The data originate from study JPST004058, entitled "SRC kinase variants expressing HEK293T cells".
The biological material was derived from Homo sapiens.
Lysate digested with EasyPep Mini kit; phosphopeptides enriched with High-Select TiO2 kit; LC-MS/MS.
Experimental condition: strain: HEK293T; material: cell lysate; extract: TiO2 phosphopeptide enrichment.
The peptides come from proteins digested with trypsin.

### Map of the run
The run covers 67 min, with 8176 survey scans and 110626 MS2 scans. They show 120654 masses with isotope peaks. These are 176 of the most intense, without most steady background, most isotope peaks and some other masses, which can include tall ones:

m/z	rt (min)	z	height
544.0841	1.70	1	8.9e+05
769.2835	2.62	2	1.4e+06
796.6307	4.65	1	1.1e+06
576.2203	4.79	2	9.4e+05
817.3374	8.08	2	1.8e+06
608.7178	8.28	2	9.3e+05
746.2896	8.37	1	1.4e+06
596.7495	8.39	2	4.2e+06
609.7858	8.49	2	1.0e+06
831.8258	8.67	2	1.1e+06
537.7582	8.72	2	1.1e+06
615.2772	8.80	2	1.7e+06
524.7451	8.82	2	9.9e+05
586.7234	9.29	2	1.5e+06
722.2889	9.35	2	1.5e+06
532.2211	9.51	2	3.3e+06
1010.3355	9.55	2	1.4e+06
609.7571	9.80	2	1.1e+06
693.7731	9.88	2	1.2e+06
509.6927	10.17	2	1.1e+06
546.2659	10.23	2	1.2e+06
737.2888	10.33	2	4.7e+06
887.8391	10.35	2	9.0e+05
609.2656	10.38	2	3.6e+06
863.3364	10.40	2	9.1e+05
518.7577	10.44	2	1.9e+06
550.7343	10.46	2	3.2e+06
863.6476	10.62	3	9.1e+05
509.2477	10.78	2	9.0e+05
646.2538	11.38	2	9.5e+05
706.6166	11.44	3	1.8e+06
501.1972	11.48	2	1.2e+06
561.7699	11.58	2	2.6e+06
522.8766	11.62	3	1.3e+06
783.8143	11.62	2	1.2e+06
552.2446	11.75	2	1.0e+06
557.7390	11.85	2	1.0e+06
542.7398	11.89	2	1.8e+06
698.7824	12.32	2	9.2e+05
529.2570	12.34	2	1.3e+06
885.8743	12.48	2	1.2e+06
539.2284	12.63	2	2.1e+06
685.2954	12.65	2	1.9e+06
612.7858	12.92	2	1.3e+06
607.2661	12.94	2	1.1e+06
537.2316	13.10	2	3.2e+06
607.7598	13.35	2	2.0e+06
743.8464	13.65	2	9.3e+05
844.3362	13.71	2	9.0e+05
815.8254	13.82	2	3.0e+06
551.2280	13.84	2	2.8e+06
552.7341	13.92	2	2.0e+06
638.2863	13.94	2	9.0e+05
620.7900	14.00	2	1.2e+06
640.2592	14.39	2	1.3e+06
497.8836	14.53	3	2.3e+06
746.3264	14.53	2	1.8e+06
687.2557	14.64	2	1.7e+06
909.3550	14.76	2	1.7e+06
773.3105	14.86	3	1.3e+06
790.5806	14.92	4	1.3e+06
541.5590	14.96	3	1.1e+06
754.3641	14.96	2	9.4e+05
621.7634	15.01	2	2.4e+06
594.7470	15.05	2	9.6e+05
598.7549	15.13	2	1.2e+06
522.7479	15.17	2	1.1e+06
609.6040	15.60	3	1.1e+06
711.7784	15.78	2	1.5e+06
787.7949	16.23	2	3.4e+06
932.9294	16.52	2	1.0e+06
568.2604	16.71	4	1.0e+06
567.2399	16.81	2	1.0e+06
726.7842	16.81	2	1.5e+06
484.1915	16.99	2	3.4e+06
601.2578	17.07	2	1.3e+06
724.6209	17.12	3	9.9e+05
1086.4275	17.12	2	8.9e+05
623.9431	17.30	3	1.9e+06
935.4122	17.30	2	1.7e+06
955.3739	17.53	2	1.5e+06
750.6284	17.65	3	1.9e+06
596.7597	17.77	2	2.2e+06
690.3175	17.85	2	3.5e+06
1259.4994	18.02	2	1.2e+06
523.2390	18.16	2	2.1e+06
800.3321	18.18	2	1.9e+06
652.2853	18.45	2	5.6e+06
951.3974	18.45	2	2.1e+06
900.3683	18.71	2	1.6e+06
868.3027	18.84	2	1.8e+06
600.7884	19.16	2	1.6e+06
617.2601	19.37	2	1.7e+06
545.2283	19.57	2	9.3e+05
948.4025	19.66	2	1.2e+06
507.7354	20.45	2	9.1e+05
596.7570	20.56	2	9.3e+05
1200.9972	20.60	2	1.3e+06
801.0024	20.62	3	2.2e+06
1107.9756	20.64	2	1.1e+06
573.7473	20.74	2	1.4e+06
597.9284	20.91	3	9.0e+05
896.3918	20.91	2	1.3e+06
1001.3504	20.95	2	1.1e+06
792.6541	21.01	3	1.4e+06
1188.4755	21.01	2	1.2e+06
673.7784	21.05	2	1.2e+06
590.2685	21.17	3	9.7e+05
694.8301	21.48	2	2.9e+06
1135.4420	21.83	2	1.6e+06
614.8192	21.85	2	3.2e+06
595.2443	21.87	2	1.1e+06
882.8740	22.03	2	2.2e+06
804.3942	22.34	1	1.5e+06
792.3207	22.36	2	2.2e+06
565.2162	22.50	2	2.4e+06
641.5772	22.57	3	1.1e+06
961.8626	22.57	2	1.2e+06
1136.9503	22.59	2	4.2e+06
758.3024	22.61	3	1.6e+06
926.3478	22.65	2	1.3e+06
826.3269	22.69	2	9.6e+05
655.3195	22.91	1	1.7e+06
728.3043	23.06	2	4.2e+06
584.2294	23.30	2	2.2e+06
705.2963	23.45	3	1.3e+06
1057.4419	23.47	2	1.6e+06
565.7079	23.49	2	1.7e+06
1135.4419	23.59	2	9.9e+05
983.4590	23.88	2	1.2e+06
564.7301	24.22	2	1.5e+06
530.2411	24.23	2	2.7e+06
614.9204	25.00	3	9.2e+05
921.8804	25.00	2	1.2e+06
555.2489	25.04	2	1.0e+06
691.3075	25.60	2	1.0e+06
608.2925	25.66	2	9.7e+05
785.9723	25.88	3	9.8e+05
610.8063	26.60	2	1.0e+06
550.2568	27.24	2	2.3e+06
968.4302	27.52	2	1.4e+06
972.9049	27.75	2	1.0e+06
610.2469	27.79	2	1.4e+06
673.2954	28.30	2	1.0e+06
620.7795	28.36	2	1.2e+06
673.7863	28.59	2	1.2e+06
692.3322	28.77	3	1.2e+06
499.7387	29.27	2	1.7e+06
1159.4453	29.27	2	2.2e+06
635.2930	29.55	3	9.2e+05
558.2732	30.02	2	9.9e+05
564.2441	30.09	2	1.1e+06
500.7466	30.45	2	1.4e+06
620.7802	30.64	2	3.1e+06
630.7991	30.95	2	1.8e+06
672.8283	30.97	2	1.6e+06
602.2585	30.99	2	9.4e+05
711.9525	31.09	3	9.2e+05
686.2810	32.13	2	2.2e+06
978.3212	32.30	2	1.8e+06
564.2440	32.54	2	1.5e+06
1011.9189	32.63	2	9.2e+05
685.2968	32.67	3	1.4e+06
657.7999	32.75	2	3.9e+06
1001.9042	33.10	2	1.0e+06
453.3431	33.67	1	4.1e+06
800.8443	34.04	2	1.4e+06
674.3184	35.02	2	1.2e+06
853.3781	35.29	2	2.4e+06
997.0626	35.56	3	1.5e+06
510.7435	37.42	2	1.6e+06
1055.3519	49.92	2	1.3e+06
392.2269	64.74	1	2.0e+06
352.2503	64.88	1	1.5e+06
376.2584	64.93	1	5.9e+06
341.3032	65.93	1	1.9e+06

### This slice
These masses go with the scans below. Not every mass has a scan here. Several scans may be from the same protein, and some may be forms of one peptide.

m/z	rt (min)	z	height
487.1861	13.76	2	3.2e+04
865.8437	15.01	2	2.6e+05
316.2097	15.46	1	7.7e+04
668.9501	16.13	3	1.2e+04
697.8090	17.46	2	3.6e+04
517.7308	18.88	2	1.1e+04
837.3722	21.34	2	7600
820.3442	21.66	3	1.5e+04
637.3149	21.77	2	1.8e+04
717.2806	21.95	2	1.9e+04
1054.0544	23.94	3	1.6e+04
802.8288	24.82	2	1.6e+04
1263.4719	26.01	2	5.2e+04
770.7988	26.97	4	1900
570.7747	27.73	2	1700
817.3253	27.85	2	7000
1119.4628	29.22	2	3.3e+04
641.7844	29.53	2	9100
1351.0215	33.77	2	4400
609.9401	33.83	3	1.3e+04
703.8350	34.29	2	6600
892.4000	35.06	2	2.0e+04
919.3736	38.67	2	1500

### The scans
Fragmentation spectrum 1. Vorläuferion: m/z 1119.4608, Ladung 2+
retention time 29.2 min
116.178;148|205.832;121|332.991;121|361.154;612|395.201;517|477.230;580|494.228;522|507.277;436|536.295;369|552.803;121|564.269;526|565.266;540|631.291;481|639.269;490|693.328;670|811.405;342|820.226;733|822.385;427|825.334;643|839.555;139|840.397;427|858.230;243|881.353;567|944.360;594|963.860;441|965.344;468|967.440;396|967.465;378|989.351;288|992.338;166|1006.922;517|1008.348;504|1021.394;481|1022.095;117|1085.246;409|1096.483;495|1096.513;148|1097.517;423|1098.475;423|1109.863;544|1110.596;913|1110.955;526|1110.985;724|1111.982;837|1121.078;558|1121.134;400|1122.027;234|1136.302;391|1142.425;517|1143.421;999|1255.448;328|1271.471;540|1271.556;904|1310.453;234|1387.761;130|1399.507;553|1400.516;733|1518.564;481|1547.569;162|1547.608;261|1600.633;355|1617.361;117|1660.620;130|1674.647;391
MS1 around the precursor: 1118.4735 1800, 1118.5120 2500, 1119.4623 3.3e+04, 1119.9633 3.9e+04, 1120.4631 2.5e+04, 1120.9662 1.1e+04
Matches:
- VVDYSQFQESDDADEDYGR (probable, 90%)
Source protein: Nuclear ubiquitous casein and cyclin-dependent kinase substrate 1 (NUCKS1, Q9H1E3)
Identified fragments: 395.201 = y_3, 477.230 = b_4, 564.269 = b_5, 639.269 = y_5, 825.334 = y_7, 881.353 = y_15^2, 967.440 = b_8, 1096.483 = b_9, 1110.955 = parent-17^2, 1142.425 = y_10, 1271.471 = y_11, 1399.507 = y_12, 1400.516 = y_12 isotope, 1674.647 = y_14

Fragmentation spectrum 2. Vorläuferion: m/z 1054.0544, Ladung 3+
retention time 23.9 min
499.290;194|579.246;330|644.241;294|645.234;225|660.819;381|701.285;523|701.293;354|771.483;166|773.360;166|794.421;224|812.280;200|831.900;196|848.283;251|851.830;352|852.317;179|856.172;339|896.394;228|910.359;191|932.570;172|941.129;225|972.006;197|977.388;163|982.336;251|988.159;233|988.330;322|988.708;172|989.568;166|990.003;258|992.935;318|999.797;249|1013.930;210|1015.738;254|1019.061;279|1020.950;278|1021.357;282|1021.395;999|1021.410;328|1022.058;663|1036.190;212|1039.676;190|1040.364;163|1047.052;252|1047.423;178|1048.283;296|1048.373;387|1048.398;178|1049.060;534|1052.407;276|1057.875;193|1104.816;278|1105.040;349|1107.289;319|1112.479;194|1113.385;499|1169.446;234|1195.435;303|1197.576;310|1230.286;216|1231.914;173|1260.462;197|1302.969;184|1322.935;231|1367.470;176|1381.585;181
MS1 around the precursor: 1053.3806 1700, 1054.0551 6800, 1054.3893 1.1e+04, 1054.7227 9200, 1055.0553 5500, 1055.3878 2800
Matches: unassigned

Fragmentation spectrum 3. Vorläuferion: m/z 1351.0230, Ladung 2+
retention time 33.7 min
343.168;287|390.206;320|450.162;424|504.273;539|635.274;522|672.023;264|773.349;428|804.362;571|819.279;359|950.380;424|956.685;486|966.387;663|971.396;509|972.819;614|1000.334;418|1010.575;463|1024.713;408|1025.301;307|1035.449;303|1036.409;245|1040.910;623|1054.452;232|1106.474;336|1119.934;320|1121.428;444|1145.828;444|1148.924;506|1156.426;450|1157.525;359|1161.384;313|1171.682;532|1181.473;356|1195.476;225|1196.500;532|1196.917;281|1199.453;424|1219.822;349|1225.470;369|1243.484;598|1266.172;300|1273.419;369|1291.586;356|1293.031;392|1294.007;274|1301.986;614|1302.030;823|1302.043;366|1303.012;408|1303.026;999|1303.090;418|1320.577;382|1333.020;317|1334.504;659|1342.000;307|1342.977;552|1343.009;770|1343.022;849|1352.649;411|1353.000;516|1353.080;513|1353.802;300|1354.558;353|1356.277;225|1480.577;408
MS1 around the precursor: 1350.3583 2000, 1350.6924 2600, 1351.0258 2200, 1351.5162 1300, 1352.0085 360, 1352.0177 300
Matches:
- YNLDEETTSAGS(ph)GDDFDQGDNGWK (unlikely, 35%)
- YNLDEETTS(ph)AGSGDDFDQGDNGWK (unlikely, 20%)
The peaks do not settle the modification site.
Source protein: Transmembrane 9 superfamily member 1 (TM9SF1, O15321), if the peptide is right
Identified fragments (top candidate): 390.206 = y_3, 966.387 = b_8, 1181.473 = b_11

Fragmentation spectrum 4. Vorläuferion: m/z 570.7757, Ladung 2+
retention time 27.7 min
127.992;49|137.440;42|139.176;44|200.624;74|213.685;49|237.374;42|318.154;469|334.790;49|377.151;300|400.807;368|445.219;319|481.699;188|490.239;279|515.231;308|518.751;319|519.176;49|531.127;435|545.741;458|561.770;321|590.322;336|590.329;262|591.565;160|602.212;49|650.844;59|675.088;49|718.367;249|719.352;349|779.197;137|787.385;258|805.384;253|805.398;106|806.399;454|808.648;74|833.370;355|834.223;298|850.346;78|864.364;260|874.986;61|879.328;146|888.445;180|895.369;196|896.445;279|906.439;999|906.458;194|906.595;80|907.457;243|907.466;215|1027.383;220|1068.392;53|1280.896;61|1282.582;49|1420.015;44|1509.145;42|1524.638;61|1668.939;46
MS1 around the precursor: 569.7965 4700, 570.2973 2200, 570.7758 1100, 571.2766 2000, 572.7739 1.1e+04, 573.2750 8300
Matches:
- SFTSEDDLVK (likely, 80%)
Source protein: AP-3 complex subunit beta-1 (AP3B1, O00203), if the peptide is right
Identified fragments: 445.219 = y_8-17^2, 518.751 = y_9-17^2, 561.770 = parent-18^2, 718.367 = y_6, 787.385 = y_7-18, 805.398 = y_7, 888.445 = y_8-18, 895.369 = b_8, 906.439 = y_8

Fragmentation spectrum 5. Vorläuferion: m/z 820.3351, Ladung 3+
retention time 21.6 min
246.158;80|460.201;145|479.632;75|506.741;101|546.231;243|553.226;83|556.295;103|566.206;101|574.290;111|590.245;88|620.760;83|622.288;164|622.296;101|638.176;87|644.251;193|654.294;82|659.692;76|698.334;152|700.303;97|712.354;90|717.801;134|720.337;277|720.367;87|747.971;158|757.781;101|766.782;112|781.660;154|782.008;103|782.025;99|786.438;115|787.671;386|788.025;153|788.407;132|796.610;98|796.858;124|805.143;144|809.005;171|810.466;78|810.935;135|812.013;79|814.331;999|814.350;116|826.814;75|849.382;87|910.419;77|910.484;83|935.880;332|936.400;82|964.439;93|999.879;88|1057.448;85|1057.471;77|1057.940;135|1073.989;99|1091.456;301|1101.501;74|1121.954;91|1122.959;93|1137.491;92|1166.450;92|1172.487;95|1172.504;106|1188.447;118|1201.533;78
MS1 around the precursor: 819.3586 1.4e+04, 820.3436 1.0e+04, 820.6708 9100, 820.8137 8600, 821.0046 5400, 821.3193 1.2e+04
Matches: none found

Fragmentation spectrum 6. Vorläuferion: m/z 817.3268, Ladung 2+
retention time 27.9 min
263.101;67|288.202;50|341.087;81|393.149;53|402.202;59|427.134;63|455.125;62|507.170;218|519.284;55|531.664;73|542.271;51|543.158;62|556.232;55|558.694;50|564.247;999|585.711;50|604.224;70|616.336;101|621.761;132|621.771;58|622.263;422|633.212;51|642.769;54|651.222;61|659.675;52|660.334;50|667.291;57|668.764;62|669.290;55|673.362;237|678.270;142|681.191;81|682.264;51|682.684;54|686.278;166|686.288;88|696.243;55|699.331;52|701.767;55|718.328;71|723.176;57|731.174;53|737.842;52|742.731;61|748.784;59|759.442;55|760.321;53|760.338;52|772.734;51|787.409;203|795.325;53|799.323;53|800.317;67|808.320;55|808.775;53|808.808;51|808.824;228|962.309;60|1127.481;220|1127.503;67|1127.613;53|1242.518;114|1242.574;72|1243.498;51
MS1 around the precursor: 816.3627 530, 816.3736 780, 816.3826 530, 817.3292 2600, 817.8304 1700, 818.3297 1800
Matches:
- DFEDPY(ph)NGPGSSLR (confident, 99%)
Source protein: SH2 domain-containing adapter protein B (SHB, Q15464)
Identified fragments: 263.101 = b_2, 288.202 = y_2, 341.087 = int. PY(ph), 507.170 = b_4, 519.284 = y_5, 564.247 = y_10^2, 604.224 = b_5, 616.336 = y_6, 621.761 = y_11^2, 673.362 = y_7, 686.278 = y_12^2, 787.409 = y_8, 808.320 = parent-18^2, 808.824 = parent-17^2, 1127.481 = y_10, 1242.518 = y_11

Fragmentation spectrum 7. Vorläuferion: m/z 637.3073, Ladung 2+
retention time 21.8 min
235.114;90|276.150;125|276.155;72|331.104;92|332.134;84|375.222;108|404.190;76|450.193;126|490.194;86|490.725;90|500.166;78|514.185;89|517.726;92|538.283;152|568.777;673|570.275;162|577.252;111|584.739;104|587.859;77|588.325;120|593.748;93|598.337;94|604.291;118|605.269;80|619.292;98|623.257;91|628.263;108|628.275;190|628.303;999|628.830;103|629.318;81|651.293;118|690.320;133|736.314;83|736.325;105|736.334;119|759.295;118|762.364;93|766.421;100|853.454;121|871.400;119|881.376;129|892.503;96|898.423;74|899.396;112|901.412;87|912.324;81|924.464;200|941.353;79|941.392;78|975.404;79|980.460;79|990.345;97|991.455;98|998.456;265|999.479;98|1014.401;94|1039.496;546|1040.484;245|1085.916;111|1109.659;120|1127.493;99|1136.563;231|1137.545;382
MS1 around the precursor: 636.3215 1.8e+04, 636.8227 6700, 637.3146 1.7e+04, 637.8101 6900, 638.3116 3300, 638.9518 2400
Matches:
- HPDADSLYVEK (confident, 99%)
Source protein: Tyrosine--tRNA ligase, cytoplasmic (YARS1, P54577)
Identified fragments: 235.114 = b_2, 276.155 = y_2, 332.134 = b_3-18, 375.222 = y_3, 450.193 = b_8^2, 490.725 = b_9-18^2, 538.283 = y_4, 568.777 = y_10^2, 628.303 = parent-18^2, 736.325 = b_7, 881.376 = b_8-18, 899.396 = b_8, 924.464 = y_8, 980.460 = b_9-18, 998.456 = b_9, 1039.496 = y_9, 1127.493 = b_10, 1136.563 = y_10

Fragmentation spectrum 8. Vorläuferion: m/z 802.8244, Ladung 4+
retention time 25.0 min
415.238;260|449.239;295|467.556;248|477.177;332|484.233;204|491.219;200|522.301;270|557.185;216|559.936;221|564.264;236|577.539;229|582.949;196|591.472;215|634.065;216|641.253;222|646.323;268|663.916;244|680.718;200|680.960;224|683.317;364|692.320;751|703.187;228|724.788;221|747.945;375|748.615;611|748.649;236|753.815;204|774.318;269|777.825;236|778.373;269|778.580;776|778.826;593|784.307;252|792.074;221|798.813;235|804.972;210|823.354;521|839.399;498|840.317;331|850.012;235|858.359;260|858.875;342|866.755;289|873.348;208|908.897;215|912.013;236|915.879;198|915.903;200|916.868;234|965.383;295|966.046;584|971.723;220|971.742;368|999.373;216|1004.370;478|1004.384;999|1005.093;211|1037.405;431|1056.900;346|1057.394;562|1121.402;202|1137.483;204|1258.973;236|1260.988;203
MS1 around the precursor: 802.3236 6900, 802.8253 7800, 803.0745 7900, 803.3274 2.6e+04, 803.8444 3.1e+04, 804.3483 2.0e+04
Matches:
- VVDYSQFQES(ph)DDADEDY(ph)GRDSGPPTKK (likely, 80%)
- VVDYSQFQES(ph)DDADEDYGRDS(ph)GPPTKK (unlikely, 5%)
The peaks do not settle the modification site.
Source protein: Nuclear ubiquitous casein and cyclin-dependent kinase substrate 1 (NUCKS1, Q9H1E3)
Identified fragments (top candidate): 564.264 = b_5, 692.320 = b_6, 747.945 = y_19^3, 839.399 = b_7, 858.359 = y_15^2, 915.879 = y_16^2, 1056.900 = y_18^2, 1057.394 = y_18^2 isotope, 1121.402 = y_19^2, 1258.973 = y_21^2

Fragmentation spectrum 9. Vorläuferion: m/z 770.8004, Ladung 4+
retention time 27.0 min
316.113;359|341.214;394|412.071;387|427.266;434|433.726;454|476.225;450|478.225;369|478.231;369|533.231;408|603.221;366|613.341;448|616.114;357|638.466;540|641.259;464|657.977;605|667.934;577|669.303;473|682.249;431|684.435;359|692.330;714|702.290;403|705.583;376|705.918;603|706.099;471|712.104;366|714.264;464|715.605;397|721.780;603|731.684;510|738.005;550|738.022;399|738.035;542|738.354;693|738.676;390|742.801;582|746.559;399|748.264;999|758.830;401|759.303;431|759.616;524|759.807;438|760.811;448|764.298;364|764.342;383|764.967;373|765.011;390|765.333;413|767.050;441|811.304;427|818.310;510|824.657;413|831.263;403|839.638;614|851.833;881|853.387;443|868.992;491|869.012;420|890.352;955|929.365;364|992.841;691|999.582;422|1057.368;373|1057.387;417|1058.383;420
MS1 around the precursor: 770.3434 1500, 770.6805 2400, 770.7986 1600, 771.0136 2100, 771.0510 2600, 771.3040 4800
Matches:
- VVDY(ph)SQFQESDDADEDY(ph)GRDSGPPTK (possible, 40%)
- VVDYSQFQES(ph)DDADEDY(ph)GRDSGPPTK (unlikely, 10%)
The peaks do not settle the modification site.
Source protein: Nuclear ubiquitous casein and cyclin-dependent kinase substrate 1 (NUCKS1, Q9H1E3), if the peptide is right
Identified fragments (top candidate): 851.833 = y_15^2

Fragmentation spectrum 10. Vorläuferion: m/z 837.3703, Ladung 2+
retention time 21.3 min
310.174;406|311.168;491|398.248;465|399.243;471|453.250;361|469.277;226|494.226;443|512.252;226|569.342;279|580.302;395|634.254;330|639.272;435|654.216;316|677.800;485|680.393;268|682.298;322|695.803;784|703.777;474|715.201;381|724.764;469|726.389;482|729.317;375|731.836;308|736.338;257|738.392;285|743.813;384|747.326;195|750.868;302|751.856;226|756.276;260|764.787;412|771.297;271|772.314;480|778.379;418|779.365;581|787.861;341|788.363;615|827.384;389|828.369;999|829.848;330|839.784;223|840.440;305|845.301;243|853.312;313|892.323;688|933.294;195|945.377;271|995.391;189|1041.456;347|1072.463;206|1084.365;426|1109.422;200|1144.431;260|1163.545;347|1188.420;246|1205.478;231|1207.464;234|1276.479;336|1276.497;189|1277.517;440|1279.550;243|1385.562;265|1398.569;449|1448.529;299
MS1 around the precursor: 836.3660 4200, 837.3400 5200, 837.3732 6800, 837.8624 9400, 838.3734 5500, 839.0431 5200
Matches:
- IGNLAQQGHYDS(ph)YK (likely, 80%)
- IGNLAQQGHY(ph)DSYK (unlikely, 5%)
The peaks do not settle the modification site.
Source protein: Paired box protein Pax-9 (PAX9, P55771)
Identified fragments (top candidate): 310.174 = y_2, 398.248 = b_4, 469.277 = b_5, 494.226 = y_4-98, 580.302 = b_6-17, 731.836 = y_13-98^2, 743.813 = y_12-17^2, 772.314 = y_13-17^2, 828.369 = parent-18^2, 892.323 = y_6, 1188.420 = y_9-17, 1205.478 = y_9, 1276.497 = y_10

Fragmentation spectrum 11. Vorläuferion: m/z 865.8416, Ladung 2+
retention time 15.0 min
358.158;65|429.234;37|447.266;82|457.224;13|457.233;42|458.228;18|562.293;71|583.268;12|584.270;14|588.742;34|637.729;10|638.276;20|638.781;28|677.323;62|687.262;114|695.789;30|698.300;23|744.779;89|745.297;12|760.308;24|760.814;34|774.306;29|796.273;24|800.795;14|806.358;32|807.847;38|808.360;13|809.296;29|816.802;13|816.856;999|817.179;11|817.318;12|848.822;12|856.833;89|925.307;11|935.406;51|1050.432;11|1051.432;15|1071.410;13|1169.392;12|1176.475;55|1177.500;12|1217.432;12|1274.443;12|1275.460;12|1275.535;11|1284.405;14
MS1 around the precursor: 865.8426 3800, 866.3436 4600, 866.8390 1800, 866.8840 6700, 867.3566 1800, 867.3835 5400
Matches: not identified

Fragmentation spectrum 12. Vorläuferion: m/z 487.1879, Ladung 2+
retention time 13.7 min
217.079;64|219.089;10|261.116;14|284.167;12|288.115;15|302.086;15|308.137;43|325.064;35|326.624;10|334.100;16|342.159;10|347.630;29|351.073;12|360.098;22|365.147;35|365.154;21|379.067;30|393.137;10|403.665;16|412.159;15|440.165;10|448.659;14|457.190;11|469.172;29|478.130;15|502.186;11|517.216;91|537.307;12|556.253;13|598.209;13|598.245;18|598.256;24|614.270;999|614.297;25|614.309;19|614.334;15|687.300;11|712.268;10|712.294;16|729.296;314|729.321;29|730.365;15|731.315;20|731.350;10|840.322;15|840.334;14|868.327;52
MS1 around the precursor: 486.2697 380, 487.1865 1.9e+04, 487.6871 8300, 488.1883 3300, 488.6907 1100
Matches:
- DEDPY(ph)VR (probable, 95%)
Source protein: AP-1 complex subunit beta-1 (AP1B1, Q10567) (or a close relative)
Identified fragments: 217.079 = a_2, 360.098 = b_3, 365.154 = y_5^2, 517.216 = y_3, 614.270 = y_4, 712.268 = y_5-17, 729.296 = y_5, 840.334 = y_6-18

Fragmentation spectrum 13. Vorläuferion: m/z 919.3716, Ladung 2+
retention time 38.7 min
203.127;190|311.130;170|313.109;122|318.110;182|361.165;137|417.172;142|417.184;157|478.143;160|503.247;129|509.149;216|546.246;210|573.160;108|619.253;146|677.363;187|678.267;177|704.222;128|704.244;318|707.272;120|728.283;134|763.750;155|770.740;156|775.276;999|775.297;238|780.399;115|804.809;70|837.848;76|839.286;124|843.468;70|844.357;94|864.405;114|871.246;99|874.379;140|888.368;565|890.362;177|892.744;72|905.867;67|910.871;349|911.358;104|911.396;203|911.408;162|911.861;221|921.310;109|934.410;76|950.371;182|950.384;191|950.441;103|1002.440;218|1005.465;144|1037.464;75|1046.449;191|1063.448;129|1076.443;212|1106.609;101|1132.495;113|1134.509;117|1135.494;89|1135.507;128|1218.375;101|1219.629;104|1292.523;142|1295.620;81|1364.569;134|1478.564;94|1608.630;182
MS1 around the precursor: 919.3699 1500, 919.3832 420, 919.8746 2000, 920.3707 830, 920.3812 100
Matches:
- MVEDAC(cam)MLLADY(ph)NGR (probable, 90%)
Source protein: Regulation of nuclear pre-mRNA domain-containing protein 1A (RPRD1A, Q96P16)
Identified fragments: 478.143 = int. DAC(cam)M, 704.244 = y_5, 775.276 = y_6, 888.368 = y_7, 910.871 = parent-17^2, 950.384 = b_8, 1132.495 = y_9, 1134.509 = b_10, 1135.507 = b_10 isotope, 1292.523 = y_10, 1478.564 = y_12

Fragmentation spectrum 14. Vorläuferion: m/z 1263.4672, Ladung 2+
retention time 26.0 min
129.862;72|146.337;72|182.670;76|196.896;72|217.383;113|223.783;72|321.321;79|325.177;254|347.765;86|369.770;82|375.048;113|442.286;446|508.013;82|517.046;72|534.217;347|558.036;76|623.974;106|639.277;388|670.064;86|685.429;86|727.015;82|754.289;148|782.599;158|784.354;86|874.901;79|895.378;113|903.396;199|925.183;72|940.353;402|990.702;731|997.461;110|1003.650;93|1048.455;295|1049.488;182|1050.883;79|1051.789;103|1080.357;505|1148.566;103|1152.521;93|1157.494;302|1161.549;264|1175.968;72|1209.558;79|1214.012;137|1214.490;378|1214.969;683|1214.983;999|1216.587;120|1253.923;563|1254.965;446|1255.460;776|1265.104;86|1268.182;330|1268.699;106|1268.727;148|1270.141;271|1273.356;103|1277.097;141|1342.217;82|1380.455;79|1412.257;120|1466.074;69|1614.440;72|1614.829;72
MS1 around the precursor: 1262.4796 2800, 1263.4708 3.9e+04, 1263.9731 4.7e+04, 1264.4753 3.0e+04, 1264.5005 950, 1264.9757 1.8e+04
Matches:
- KVVDY(ph)S(ph)QFQESDDADEDYGR (unlikely, 30%)
- KVVDY(ph)SQFQES(ph)DDADEDYGR (unlikely, 30%)
The peaks do not settle the modification site.
Source protein: Nuclear ubiquitous casein and cyclin-dependent kinase substrate 1 (NUCKS1, Q9H1E3), if the peptide is right
Identified fragments (top candidate): 639.277 = y_5, 754.289 = y_6, 940.353 = y_8, 1157.494 = b_9-98, 1214.490 = parent-98^2, 1214.983 = parent-98^2 isotope, 1254.965 = parent-17^2, 1255.460 = b_9

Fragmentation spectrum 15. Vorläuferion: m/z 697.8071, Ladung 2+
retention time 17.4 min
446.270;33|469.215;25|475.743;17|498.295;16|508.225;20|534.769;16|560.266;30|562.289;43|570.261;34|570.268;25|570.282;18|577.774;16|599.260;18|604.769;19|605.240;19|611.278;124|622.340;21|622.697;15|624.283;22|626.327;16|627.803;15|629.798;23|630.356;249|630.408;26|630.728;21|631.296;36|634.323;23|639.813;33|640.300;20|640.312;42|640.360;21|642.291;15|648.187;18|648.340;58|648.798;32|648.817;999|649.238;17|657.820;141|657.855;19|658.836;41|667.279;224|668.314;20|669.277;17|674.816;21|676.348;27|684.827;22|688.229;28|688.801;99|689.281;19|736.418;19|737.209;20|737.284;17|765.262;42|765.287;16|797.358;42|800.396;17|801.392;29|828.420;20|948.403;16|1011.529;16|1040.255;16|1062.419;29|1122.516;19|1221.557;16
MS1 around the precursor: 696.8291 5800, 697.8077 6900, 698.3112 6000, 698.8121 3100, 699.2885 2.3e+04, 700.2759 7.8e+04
Matches:
- (pyro)-QGSGRES(ph)PSLASR (confident, 99%)
Source protein: Ataxin-2-like protein (ATXN2L, Q8WWM7)
Identified fragments: 446.270 = y_4, 469.215 = b_5, 570.261 = y_10^2, 604.769 = y_11-18^2, 630.356 = y_6, 642.291 = y_12^2, 648.817 = parent-98^2, 667.279 = b_7-98, 688.801 = parent-18^2, 689.281 = parent-17^2, 765.262 = b_7, 797.358 = y_7, 828.420 = y_8-98, 1062.419 = b_10, 1122.516 = b_12-98

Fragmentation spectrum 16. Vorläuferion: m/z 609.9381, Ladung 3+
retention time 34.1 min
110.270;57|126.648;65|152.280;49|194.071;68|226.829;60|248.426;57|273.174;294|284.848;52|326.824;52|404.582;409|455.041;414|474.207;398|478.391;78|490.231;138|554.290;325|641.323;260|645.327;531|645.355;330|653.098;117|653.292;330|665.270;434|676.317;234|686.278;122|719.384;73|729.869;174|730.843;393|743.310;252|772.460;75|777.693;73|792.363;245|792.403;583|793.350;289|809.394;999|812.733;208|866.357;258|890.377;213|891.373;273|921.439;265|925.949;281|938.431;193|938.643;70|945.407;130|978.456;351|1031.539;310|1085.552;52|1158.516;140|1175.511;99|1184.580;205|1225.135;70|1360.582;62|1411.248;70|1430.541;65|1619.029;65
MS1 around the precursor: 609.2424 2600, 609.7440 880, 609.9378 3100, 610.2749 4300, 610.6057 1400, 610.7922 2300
Matches:
- GPPQS(ph)PVFEGVYNNSR (confident, 99%)
Source protein: Ataxin-2-like protein (ATXN2L, Q8WWM7)
Identified fragments: 490.231 = y_4, 641.323 = y_11^2, 645.327 = b_7-98, 653.292 = y_5, 743.310 = b_7, 792.363 = y_7-17, 792.403 = b_8-98, 809.394 = y_7, 890.377 = b_8, 921.439 = b_9-98, 938.431 = y_8, 978.456 = b_10-98, 1175.511 = b_11, 1184.580 = y_10

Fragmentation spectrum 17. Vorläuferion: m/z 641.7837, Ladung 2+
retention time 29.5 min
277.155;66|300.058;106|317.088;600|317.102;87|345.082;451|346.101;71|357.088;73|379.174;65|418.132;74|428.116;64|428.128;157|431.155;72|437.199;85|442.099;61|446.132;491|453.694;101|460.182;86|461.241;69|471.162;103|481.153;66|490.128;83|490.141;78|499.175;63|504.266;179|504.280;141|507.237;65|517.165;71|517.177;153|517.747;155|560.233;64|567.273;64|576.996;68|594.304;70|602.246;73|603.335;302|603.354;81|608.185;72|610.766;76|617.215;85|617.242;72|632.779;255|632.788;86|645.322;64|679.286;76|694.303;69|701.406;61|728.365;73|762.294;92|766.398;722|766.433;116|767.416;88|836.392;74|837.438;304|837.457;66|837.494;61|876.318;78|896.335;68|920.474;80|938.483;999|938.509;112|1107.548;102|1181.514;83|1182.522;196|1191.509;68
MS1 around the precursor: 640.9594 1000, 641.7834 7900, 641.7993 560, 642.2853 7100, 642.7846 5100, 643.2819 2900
Matches:
- TY(ph)TAYVDLEK (confident, 99%)
Source protein: Tyrosine--tRNA ligase, cytoplasmic (YARS1, P54577)
Identified fragments: 317.088 = a_2, 345.082 = b_2, 446.132 = b_3, 504.266 = y_4, 517.165 = b_4, 603.335 = y_5, 632.779 = parent-18^2, 766.398 = y_6, 837.438 = y_7, 876.318 = b_7-18, 920.474 = y_8-18, 938.483 = y_8, 1181.514 = y_9

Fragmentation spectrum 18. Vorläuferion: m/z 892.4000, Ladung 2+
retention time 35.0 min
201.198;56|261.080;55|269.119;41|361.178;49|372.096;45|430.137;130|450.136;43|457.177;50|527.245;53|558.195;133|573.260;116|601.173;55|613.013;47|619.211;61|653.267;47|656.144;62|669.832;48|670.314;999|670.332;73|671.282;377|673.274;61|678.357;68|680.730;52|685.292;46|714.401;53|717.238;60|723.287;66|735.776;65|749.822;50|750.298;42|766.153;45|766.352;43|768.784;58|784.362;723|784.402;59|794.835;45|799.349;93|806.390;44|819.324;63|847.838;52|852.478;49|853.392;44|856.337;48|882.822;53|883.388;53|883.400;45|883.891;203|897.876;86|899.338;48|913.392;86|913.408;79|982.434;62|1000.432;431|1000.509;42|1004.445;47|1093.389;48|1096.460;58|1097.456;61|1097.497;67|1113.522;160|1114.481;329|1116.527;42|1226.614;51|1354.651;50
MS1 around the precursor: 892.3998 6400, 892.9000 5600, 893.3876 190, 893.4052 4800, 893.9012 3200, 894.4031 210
Matches:
- SVY(ph)QLLSENPPDGER (confident, 99%)
Source protein: THO complex subunit 1 (THOC1, Q96FV9)
Identified fragments: 361.178 = y_3, 372.096 = int. Y(ph)Q, 430.137 = b_3, 558.195 = b_4, 573.260 = y_5, 653.267 = b_5-18, 670.314 = y_6, 671.282 = b_5, 766.352 = b_6-18, 784.362 = b_6, 799.349 = y_13^2, 853.392 = b_7-18, 883.388 = parent-18^2, 883.891 = parent-17^2, 913.408 = y_8, 982.434 = b_8-18, 1000.432 = b_8, 1096.460 = b_9-18, 1097.456 = b_9-17, 1113.522 = y_10, 1114.481 = b_9, 1226.614 = y_11, 1354.651 = y_12

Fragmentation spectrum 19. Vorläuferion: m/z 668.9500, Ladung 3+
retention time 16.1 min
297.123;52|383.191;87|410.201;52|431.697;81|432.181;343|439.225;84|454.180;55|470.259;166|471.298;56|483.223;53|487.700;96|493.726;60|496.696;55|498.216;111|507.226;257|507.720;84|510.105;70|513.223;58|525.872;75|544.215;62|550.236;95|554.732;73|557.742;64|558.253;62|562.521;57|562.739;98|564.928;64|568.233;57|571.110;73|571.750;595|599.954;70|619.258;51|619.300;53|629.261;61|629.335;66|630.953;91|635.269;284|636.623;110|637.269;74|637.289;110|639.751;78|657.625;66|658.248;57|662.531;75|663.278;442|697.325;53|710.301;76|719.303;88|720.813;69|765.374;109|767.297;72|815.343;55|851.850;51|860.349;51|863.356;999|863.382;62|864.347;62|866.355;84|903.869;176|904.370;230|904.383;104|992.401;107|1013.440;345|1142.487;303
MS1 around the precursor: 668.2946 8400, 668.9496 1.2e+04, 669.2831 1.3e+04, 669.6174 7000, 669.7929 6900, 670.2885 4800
Matches:
- TPSPKEEDEEPES(ph)PPEK (probable, 90%)
Source protein: Nuclear ubiquitous casein and cyclin-dependent kinase substrate 1 (NUCKS1, Q9H1E3)
Identified fragments: 383.191 = b_4, 432.181 = y_7^2, 470.259 = y_4, 487.700 = y_8-18^2, 496.696 = y_8^2, 498.216 = b_9-18^2, 507.226 = b_9^2, 562.739 = b_10-18^2, 571.750 = b_10^2, 619.258 = y_5-18, 635.269 = y_16^3, 637.269 = y_5, 663.278 = parent-17^3, 719.303 = b_13-98^2, 765.374 = y_7-98, 851.850 = y_14-17^2, 860.349 = y_14^2, 863.356 = y_7, 903.869 = y_15^2, 904.370 = y_15^2 isotope, 992.401 = y_8, 1013.440 = b_9, 1142.487 = b_10

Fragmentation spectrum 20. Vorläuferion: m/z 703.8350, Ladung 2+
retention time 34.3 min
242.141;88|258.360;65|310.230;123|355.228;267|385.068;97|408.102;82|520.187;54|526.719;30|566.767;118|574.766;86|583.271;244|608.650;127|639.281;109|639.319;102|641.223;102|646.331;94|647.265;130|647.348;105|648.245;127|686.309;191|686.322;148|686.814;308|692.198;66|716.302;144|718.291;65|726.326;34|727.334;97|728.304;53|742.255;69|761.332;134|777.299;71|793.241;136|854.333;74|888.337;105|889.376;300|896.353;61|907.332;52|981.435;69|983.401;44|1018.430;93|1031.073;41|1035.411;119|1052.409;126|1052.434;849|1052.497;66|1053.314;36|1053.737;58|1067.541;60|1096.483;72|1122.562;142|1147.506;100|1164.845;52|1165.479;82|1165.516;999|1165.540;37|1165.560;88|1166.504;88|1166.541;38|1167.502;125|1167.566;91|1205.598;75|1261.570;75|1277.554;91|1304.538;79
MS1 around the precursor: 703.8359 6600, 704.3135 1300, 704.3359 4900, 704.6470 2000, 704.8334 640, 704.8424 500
Matches:
- LQIYY(ph)QELEK (confident, 98%)
Source protein: Cytoplasmic dynein 2 heavy chain 1 (DYNC2H1, Q8NCM8)
Identified fragments: 355.228 = b_3, 520.187 = int. IYY(ph), 526.719 = y_7^2, 583.271 = y_8^2, 646.331 = y_5, 648.245 = int. QIYY(ph), 761.332 = b_5, 889.376 = b_6, 1018.430 = b_7, 1035.411 = y_7-17, 1052.434 = y_7, 1147.506 = y_8-18, 1165.516 = y_8

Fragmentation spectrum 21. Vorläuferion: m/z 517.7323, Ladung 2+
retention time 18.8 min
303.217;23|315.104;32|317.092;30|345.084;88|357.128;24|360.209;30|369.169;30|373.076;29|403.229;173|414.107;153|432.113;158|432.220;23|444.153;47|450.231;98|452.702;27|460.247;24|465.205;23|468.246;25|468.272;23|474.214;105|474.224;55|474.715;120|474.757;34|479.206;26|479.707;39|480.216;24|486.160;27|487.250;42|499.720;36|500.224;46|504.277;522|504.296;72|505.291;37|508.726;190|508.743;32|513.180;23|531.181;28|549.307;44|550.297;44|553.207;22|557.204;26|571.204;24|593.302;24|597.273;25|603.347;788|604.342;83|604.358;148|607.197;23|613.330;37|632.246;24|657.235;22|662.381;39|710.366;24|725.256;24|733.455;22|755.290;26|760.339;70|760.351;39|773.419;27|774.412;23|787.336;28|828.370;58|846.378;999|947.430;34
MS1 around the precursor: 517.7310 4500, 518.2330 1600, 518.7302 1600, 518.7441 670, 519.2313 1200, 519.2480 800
Matches:
- STY(ph)VTEVR (confident, 99%)
Source protein: Kinectin (KTN1, Q86UP2)
Identified fragments: 317.092 = int. TY(ph)-28, 345.084 = int. TY(ph), 403.229 = y_3, 414.107 = b_3-18, 432.113 = b_3, 444.153 = int. TY(ph)V, 465.205 = y_7-18^2, 474.214 = y_7^2, 474.715 = y_7^2 isotope, 487.250 = y_4-17, 504.277 = y_4, 508.726 = parent-18^2, 513.180 = b_4-18, 531.181 = b_4, 603.347 = y_5, 828.370 = y_6-18, 846.378 = y_6, 947.430 = y_7

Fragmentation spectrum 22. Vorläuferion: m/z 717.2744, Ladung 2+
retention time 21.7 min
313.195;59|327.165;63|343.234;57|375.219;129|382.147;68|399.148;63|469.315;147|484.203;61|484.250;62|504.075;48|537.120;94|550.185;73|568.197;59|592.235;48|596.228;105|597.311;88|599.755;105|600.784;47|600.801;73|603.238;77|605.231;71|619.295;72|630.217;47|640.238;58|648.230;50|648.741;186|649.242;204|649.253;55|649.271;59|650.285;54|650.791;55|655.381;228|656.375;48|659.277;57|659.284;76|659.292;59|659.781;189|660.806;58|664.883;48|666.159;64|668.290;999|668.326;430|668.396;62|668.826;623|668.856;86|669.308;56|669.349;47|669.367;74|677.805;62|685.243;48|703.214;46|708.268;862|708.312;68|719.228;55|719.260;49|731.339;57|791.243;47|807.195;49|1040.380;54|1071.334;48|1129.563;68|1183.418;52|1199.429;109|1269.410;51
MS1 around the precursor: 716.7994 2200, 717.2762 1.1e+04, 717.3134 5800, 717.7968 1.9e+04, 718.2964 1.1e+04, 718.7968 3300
Compared with scan 7, this peptide measures about 159.93 Da heavier. The peaks in common include scan 7's y_3. Shifted by that mass, divided by the ion's charge: that scan's y_9 to 1199.429, y_10^2 to 648.741.
Matches:
- HPDADS(ph)LY(ph)VEK (probable, 90%)
Source protein: Tyrosine--tRNA ligase, cytoplasmic (YARS1, P54577)
Identified fragments: 375.219 = y_3, 399.148 = int. PDAD, 599.755 = y_10-98^2, 605.231 = b_6-98, 640.238 = y_10-17^2, 648.741 = y_10^2, 649.242 = y_10^2 isotope, 668.290 = parent-98^2, 703.214 = b_6, 708.268 = parent-18^2, 731.339 = y_5, 1199.429 = y_9, 1269.410 = b_10-18

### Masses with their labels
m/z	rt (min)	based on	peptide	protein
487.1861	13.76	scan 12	DEDPY(ph)VR	AP1B1 (or a close relative)
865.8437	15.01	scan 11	unassigned	-
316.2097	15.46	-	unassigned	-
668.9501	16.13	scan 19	TPSPKEEDEEPES(ph)PPEK	NUCKS1
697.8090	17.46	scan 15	(pyro)-QGSGRES(ph)PSLASR	ATXN2L
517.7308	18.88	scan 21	STY(ph)VTEVR	KTN1
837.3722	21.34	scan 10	IGNLAQQGHYDS(ph)YK (site uncertain)	PAX9
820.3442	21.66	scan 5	unassigned	-
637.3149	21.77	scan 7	HPDADSLYVEK	YARS1
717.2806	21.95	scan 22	HPDADS(ph)LY(ph)VEK	YARS1
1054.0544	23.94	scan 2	unassigned	-
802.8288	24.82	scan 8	VVDYSQFQES(ph)DDADEDY(ph)GRDSGPPTKK (site uncertain)	NUCKS1
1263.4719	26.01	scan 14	KVVDY(ph)S(ph)QFQESDDADEDYGR (only a guess)	NUCKS1, if the peptide is right
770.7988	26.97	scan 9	VVDY(ph)SQFQESDDADEDY(ph)GRDSGPPTK (only a guess)	NUCKS1, if the peptide is right
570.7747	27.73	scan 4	SFTSEDDLVK (uncertain)	AP3B1, if the peptide is right
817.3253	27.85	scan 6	DFEDPY(ph)NGPGSSLR	SHB
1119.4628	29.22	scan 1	VVDYSQFQESDDADEDYGR	NUCKS1
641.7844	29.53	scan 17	TY(ph)TAYVDLEK	YARS1
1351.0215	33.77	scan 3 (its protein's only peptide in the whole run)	YNLDEETTSAGS(ph)GDDFDQGDNGWK (only a guess)	TM9SF1, if the peptide is right (rests on one peptide)
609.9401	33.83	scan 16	GPPQS(ph)PVFEGVYNNSR	ATXN2L
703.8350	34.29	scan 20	LQIYY(ph)QELEK	DYNC2H1
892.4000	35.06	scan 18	SVY(ph)QLLSENPPDGER	THOC1
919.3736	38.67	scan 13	MVEDAC(cam)MLLADY(ph)NGR	RPRD1A

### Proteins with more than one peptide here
- Scans 1, 8 and 19: 3 peptides of Nuclear ubiquitous casein and cyclin-dependent kinase substrate 1 (NUCKS1, Q9H1E3). These scans cover residues 10-36 and 202-218 of its 243 residues. Scans 9 and 14 may belong here too.
- Scans 7, 17 and 22: 2 peptides of Tyrosine--tRNA ligase, cytoplasmic (YARS1, P54577). These scans cover residues 288-297 and 381-391 of its 528 residues.
- Scans 15 and 16: 2 peptides of Ataxin-2-like protein (ATXN2L, Q8WWM7). These scans cover residues 107-122 and 333-345 of its 1075 residues.